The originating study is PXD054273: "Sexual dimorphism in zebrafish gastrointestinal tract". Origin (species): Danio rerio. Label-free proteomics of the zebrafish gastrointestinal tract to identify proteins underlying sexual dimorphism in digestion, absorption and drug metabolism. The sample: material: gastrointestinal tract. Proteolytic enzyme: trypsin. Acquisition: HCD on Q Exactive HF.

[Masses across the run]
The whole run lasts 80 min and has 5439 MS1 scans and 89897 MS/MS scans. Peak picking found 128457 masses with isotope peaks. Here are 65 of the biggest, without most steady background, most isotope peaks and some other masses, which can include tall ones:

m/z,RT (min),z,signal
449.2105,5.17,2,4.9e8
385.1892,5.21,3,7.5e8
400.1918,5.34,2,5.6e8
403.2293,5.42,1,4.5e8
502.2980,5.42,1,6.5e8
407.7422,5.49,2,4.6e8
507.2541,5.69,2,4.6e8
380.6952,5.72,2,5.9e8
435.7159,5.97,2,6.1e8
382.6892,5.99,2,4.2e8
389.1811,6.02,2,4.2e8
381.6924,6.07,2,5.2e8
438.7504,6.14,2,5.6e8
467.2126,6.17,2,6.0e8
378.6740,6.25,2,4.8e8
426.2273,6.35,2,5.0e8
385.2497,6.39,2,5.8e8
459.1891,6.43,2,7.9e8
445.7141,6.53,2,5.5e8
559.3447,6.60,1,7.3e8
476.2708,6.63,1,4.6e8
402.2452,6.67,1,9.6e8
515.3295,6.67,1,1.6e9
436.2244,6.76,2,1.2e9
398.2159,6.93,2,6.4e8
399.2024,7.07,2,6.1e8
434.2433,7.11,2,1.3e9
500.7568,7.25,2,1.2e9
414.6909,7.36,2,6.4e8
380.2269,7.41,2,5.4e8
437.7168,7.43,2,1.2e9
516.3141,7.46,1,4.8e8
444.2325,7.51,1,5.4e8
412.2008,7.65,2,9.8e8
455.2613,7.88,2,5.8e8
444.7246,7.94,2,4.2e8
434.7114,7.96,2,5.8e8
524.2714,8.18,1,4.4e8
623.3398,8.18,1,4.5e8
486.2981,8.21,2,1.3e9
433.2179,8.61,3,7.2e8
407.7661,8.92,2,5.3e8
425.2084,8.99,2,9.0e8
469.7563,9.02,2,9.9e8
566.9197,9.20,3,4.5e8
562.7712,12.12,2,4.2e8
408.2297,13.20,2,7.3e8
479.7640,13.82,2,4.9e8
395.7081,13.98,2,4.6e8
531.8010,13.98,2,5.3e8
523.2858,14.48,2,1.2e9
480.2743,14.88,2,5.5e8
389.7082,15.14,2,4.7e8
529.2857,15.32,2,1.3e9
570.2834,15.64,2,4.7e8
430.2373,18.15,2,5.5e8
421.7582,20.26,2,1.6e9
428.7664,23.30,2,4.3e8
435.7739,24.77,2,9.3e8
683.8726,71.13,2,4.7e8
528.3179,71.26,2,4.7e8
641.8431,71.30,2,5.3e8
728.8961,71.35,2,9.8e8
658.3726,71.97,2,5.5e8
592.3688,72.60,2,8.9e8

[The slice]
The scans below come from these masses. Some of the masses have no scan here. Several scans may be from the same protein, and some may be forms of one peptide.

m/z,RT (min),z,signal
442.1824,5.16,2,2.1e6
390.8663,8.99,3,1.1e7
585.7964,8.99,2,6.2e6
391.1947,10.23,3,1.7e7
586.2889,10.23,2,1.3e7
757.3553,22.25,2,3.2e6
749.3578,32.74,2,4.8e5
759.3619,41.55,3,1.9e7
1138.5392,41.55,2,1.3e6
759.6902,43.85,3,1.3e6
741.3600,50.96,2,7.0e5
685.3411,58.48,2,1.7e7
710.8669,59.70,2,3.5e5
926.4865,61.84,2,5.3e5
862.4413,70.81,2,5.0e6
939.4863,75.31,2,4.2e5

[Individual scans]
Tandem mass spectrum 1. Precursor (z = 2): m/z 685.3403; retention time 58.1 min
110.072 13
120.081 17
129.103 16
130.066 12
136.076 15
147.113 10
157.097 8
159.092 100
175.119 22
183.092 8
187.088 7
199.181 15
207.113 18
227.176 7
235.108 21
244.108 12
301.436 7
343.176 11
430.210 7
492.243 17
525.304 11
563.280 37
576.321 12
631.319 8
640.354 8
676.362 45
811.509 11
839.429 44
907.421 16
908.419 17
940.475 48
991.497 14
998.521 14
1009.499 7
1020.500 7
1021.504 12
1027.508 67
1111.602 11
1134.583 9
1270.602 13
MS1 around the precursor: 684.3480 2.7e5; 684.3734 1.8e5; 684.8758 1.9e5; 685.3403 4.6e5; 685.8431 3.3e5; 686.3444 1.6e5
Annotated peaks: 159.092 [imm. W]; 1027.508 [y9]; 940.475 [y8]; 676.362 [y6]; 839.429 [y7]; 563.280 [y5]; 175.119 [y1]; 492.243 [y4]; 129.103 [a2]; 136.076 [imm. Y]; 1270.602 [y11]; 244.108 [internal GW]; 343.176 [b3]; 157.097 [b2]; 430.210 [b4]; 1009.499 [y9-H2O]
Assignment: VGWSTYLASTER
Assignment confidence: very high, 99%
From: Acta1 protein (dpp4, B5DDZ4)

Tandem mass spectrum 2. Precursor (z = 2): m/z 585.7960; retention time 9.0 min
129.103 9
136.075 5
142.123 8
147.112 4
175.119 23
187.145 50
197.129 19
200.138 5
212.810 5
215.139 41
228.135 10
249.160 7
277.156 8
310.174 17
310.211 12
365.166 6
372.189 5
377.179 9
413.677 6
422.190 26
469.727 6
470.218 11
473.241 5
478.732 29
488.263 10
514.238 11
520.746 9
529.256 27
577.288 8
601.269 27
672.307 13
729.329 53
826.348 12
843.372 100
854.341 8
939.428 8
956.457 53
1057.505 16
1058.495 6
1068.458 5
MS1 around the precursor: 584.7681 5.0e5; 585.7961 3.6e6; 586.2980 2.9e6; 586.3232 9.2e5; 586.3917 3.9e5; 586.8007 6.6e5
Annotated peaks: 843.372 [y8]; 956.457 [y9]; 729.329 [y7]; 187.145 [a2]; 215.139 [b2]; 478.732 [y9++]; 529.256 [y10++]; 601.269 [y5]; 422.190 [y8++]; 175.119 [y1]; 197.129 [b2-H2O]; 1057.505 [y10]; 672.307 [y6]; 826.348 [y8-NH3]; 310.211 [b3-H2O]; 470.218 [y9-NH3++]; 514.238 [y4]; 228.135 [internal IN]; 377.179 [y3]; 520.746 [y10-NH3++]; 939.428 [y9-NH3]; 577.288 [p-NH3++]; 413.677 [y8-NH3++]; 365.166 [y7++]; 469.727 [y9-H2O++]; 200.138 [internal IN-CO]
Assignment: ITINGASHSDR
Assignment confidence: very high, 99%
From: Acta1 protein (dpp4, B5DDZ4)

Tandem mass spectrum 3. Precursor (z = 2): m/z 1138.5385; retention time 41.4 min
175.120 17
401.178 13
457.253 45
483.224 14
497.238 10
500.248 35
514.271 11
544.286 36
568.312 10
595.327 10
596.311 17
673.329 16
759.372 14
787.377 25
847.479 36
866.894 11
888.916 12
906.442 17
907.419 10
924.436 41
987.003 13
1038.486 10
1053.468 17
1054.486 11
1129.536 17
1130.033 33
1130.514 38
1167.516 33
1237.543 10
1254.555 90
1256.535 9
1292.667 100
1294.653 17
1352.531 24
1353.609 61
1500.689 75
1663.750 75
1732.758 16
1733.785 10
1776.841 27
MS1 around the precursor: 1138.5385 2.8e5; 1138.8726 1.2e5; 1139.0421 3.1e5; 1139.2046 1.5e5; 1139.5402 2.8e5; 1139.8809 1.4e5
Annotated peaks: 1254.555 [y11]; 1500.689 [y13]; 1663.750 [y14]; 1353.609 [y12]; 457.253 [y4]; 924.436 [y8]; 544.286 [y5]; 500.248 [b5]; 1130.033 [p-NH3++]; 1167.516 [y10]; 1776.841 [y15]; 787.377 [y7]; 1129.536 [p-H2O++]; 175.120 [y1]; 1053.468 [y9]; 906.442 [b8-NH3]; 596.311 [b6-NH3]; 673.329 [y6]; 759.372 [b7-NH3]; 483.224 [b5-NH3]; 401.178 [internal TNNA]; 888.916 [y15++]; 866.894 [b15++]; 595.327 [b6-H2O]; 1038.486 [y18++]; 497.238 [internal YFVS]
Assignment: VTNNALYFVSNEHNESPGQR
Assignment confidence: very high, 99%
From: Acta1 protein (dpp4, B5DDZ4)

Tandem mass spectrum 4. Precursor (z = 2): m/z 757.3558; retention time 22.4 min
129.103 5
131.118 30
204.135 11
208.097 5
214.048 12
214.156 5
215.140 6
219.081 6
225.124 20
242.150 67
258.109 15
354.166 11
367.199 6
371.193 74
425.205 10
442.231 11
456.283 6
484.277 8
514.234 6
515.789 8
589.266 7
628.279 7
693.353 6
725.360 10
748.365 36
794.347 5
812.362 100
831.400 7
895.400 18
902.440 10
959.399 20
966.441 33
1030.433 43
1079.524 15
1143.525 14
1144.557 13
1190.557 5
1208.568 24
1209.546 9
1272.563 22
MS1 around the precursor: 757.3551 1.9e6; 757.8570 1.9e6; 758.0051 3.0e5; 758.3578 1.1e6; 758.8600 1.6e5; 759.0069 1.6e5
Annotated peaks: 812.362 [y7]; 371.193 [b3]; 242.150 [b2]; 1030.433 [y9]; 748.365 [y7-CH4SO]; 966.441 [y9-CH4SO]; 1208.568 [y11-CH4SO]; 1272.563 [y11]; 225.124 [b2-NH3]; 959.399 [y8]; 895.400 [y8-CH4SO]; 258.109 [internal QE]; 1079.524 [y10-CH4SO]; 1143.525 [y10]; 354.166 [b3-NH3]; 442.231 [internal QEIA]; 204.135 [y2]; 725.360 [p-CH4SO++]; 484.277 [b4]; 628.279 [y5]; 367.199 [y3]; 514.234 [y4]; 219.081 [internal AM[+15.9949]]; 456.283 [a4]; 129.103 [y1-H2O]; 214.156 [a2]; 794.347 [y7-H2O]
Assignment: LQEIAM[+15.9949]PSNM[+15.9949]YGK
Assignment confidence: very high, 99%
From: Acta1 protein (dpp4, B5DDZ4)

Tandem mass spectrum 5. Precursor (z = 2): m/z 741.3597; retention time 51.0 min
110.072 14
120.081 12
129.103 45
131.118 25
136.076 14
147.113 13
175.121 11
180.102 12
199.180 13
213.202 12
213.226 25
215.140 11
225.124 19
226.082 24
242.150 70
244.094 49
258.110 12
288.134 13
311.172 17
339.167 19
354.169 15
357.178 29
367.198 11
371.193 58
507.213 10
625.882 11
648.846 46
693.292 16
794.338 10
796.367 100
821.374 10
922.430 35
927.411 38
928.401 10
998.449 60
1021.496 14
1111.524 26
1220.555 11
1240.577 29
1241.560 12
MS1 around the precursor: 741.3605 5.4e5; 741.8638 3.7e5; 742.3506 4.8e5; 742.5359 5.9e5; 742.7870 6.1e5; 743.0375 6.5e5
Against scan 4, this peptide measures about 31.99 Da lighter. The peaks in common include scan 4's b2, b3 and y3. Moved by the same mass: that scan's y8 to 927.411, y9 to 998.449, y10 to 1111.524, y11 to 1240.577.
Annotated peaks: 796.367 [y7]; 242.150 [b2]; 998.449 [y9]; 371.193 [b3]; 129.103 [y1-H2O]; 927.411 [y8]; 1240.577 [y11]; 1111.524 [y10]; 225.124 [b2-NH3]; 354.169 [b3-NH3]; 136.076 [imm. Y]; 147.113 [y1]; 258.110 [internal QE]; 367.198 [y3]
Assignment: LQEIAMPSNMYGK
Assignment confidence: very high, 99%
From: Acta1 protein (dpp4, B5DDZ4)

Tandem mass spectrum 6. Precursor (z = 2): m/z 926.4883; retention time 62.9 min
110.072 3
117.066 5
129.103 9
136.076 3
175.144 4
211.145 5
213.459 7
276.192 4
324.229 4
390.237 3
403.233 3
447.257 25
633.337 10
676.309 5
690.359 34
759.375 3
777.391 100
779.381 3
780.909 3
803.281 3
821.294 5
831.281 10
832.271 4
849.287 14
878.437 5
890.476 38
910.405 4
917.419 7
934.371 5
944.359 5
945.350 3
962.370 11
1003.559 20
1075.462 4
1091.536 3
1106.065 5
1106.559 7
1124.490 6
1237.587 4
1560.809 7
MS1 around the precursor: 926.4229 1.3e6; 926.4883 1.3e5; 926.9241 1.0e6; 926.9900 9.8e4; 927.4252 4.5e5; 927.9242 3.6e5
Annotated peaks: 129.103 [y1-H2O]; 1560.809 [y14]; 676.309 [y6]; 910.405 [y8]; 1237.587 [y11]; 780.909 [y14++]; 136.076 [imm. Y]
Assignment: KYPLLIDVYAGPC[+57.0215]SQK
Assignment confidence: high, 90%
From: Acta1 protein (dpp4, B5DDZ4)

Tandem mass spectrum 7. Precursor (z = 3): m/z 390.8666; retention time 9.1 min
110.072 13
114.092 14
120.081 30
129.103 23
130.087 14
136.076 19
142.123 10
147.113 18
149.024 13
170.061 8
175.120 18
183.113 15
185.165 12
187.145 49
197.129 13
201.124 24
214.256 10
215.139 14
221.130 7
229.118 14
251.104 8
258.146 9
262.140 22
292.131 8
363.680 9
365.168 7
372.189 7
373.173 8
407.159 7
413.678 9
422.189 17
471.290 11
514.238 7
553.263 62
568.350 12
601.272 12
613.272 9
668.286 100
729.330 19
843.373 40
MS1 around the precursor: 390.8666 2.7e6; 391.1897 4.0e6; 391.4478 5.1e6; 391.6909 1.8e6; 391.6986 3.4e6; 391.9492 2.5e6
The same neutral mass as scan 2, in a different charge state and at about the same time. Shared peaks include scan 2's b2, y1, y4, y5, y7, y7++, y8 and y8++.
Annotated peaks: 187.145 [a2]; 843.373 [y8]; 729.330 [y7]; 175.120 [y1]; 422.189 [y8++]; 215.139 [b2]; 110.072 [imm. H]; 197.129 [b2-H2O]; 601.272 [y5]; 413.678 [y8-NH3++]; 292.131 [y5-H2O++]; 365.168 [y7++]; 514.238 [y4]
Assignment: ITINGASHSDR
Assignment confidence: very high, 99%
From: Acta1 protein (dpp4, B5DDZ4)

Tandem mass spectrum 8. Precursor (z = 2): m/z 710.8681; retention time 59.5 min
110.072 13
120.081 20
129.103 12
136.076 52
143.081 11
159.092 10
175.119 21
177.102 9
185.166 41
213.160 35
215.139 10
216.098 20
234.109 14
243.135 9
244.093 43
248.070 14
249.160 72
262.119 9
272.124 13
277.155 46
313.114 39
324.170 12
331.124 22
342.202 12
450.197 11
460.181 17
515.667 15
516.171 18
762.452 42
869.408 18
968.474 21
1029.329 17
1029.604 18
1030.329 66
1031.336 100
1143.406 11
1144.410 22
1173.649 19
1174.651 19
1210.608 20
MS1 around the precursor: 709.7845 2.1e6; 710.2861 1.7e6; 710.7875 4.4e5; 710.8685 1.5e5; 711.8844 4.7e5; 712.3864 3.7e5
Annotated peaks: 136.076 [imm. Y]; 762.452 [y6]; 175.119 [y1]; 1174.651 [y11 isotope]; 1173.649 [y11]; 869.408 [b9]; 1029.604 [y9]; 248.070 [b2]
Assignment: SC[+57.0215]SGPGLPLYTLR
Assignment confidence: moderate, 65%
From: Acta1 protein (dpp4, B5DDZ4), if the peptide is right

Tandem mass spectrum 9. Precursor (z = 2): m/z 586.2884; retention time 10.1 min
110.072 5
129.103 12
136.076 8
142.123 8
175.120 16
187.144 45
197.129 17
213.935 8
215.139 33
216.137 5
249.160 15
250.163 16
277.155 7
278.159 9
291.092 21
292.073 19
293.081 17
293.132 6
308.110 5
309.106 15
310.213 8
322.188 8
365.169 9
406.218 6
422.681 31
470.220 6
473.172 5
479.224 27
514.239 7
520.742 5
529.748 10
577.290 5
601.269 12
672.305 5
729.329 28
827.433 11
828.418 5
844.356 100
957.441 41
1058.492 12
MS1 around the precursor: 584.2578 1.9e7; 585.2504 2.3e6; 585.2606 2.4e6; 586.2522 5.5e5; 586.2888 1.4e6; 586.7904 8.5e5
Against scan 7, the neutral mass is about 0.98 Da heavier. The peaks in common include that scan's b2, y1, y4, y5, y7 and y7++. Moved by the same mass, divided by the ion's charge: scan 7's y8 to 844.356, y8++ to 422.681.
Annotated peaks: 844.356 [y8]; 187.144 [a2]; 957.441 [y9]; 215.139 [b2]; 422.681 [y8++]; 729.329 [y7]; 479.224 [y9++]; 197.129 [b2-H2O]; 175.120 [y1]; 1058.492 [y10]; 601.269 [y5]; 529.748 [y10++]; 365.169 [y7++]; 310.213 [b3-H2O]; 514.239 [y4]; 470.220 [y9-H2O++]; 672.305 [y6]; 110.072 [imm. H]; 520.742 [y10-H2O++]; 577.290 [p-H2O++]
Assignment: ITIN[+0.9840]GASHSDR
Assignment confidence: very high, 99%
From: Acta1 protein (dpp4, B5DDZ4)

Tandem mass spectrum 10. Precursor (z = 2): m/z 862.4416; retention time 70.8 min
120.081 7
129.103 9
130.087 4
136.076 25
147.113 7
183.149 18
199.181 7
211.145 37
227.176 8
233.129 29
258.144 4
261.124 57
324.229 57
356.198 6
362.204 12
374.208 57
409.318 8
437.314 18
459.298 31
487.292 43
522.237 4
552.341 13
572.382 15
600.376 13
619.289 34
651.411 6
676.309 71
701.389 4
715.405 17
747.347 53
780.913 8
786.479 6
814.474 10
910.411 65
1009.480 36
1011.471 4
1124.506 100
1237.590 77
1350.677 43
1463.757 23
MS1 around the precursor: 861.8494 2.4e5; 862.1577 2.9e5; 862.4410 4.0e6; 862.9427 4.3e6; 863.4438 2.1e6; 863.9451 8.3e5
Against scan 6, the neutral mass is about 128.09 Da lighter. Recurring here: scan 6's y6, y8, y11 and y14++.
Annotated peaks: 1124.506 [y10]; 1237.590 [y11]; 676.309 [y6]; 910.411 [y8]; 374.208 [b3]; 261.124 [b2]; 324.229 [internal PLL]; 747.347 [y7]; 487.292 [b4]; 1350.677 [y12]; 211.145 [internal PL]; 1009.480 [y9]; 619.289 [y5]; 459.298 [a4]; 233.129 [a2]; 136.076 [imm. Y]; 1463.757 [y13]; 183.149 [internal PL-CO]; 437.314 [internal PLLI]; 715.405 [b6]; 572.382 [a5]; 552.341 [internal PLLID]; 600.376 [b5]; 362.204 [y3]; 814.474 [b7]; 129.103 [y1-H2O]; 780.913 [y14++]; 227.176 [internal LL]; 147.113 [y1]; 199.181 [internal LL-CO]; 651.411 [internal PLLIDV]; 356.198 [b3-H2O]; 786.479 [a7]; 522.237 [y4]; 130.087 [y1-NH3]; 258.144 [y2-NH3]
Assignment: YPLLIDVYAGPC[+57.0215]SQK
Assignment confidence: very high, 99%
From: Acta1 protein (dpp4, B5DDZ4)

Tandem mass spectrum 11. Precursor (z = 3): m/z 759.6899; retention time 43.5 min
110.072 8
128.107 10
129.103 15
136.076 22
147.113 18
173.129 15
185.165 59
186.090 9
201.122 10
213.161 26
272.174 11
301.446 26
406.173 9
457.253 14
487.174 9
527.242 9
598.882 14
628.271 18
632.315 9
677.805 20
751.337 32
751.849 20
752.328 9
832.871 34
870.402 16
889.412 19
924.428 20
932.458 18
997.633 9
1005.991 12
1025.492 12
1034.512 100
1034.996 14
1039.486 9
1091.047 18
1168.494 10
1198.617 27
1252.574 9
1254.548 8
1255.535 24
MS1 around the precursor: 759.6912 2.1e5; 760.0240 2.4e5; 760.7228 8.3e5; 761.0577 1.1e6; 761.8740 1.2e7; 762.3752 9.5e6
Relative to scan 3, the neutral mass is about 0.99 Da heavier. The peaks in common include scan 3's y4 and y8. Moved by the same mass, divided by the ion's charge: scan 3's y10 to 1168.494, y11 to 1255.535, y15++ to 889.412.
Annotated peaks: 832.871 [y14++]; 751.337 [y13++]; 1255.535 [y11]; 136.076 [imm. Y]; 924.428 [y8]; 677.805 [y12++]; 889.412 [y15++]; 628.271 [y11++]; 173.129 [a2]; 457.253 [y4]; 1168.494 [y10]; 201.122 [b2]; 527.242 [y9++]; 110.072 [imm. H]
Assignment: VTNNALYFVSN[+0.9840]EHNESPGQR
Assignment confidence: very high, 98%
From: Acta1 protein (dpp4, B5DDZ4)

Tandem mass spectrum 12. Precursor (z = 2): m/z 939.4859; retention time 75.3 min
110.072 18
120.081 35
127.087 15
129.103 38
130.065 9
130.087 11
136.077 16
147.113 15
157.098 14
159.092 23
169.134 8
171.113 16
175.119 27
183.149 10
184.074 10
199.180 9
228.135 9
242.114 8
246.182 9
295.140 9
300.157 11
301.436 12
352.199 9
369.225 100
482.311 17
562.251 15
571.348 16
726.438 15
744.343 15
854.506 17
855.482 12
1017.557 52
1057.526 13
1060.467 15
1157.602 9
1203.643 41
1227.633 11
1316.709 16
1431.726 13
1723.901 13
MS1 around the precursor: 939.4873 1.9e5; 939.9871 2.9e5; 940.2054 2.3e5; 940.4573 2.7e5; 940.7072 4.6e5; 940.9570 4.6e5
Annotated peaks: 369.225 [y3]; 1017.557 [y8]; 1203.643 [y9]; 120.081 [imm. F]; 175.119 [y1]; 159.092 [imm. W]; 854.506 [y7]; 482.311 [y4]; 171.113 [b2]; 136.077 [imm. Y]; 1316.709 [y10]; 726.438 [y6]; 562.251 [b5]; 1431.726 [y11]; 300.157 [b3]; 352.199 [y3-NH3]
Assignment: IGEFDLWYQMILPPR
Assignment confidence: very high, 99%
From: Acta1 protein (dpp4, B5DDZ4)

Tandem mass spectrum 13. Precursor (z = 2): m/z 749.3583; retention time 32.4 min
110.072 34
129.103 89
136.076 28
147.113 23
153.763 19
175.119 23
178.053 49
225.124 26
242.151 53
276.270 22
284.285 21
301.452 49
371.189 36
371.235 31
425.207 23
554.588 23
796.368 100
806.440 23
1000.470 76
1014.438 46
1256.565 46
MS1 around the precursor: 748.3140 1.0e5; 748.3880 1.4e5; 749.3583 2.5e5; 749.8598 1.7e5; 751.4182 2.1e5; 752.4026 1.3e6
Compared with scan 4, the neutral mass is about 16.00 Da lighter. The peaks in common include that scan's b2 and b3. Shifted by that mass: that scan's y7 to 796.368, y9 to 1014.438, y11 to 1256.565.
Annotated peaks: 796.368 [y7]; 129.103 [y1-H2O]; 1000.470 [b9]; 242.151 [b2]; 1256.565 [y11]; 1014.438 [y9]; 371.189 [b3]; 136.076 [imm. Y]; 225.124 [b2-NH3]; 147.113 [y1]
Assignment: LQEIAM[+15.9949]PSNMYGK
Assignment confidence: very high, 99%
From: Acta1 protein (dpp4, B5DDZ4)

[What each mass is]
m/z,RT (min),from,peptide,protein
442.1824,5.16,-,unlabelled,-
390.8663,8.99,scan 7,ITINGASHSDR,dpp4
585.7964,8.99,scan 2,ITINGASHSDR,dpp4
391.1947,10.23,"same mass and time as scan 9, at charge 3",ITIN[+0.9840]GASHSDR,dpp4
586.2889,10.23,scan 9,ITIN[+0.9840]GASHSDR,dpp4
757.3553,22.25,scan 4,LQEIAM[+15.9949]PSNM[+15.9949]YGK,dpp4
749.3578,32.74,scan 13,LQEIAM[+15.9949]PSNMYGK,dpp4
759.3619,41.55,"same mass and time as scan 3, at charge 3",VTNNALYFVSNEHNESPGQR,dpp4
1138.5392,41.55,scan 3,VTNNALYFVSNEHNESPGQR,dpp4
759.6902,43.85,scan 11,VTNNALYFVSN[+0.9840]EHNESPGQR,dpp4
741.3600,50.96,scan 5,LQEIAMPSNMYGK,dpp4
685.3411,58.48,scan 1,VGWSTYLASTER,dpp4
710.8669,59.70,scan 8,SC[+57.0215]SGPGLPLYTLR (uncertain),"dpp4, if the peptide is right"
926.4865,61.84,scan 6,KYPLLIDVYAGPC[+57.0215]SQK,dpp4
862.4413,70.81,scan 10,YPLLIDVYAGPC[+57.0215]SQK,dpp4
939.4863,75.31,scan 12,IGEFDLWYQMILPPR,dpp4

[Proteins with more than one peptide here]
- Scans 1, 2, 3, 4, 5, 6, 7, 9, 10, 11, 12 and 13: 7 peptides of Acta1 protein (dpp4, B5DDZ4). These scans cover residues 391-410, 415-425, 485-497, 500-514, 520-535 and 542-553 of its 742 residues. Scan 8 may belong here too.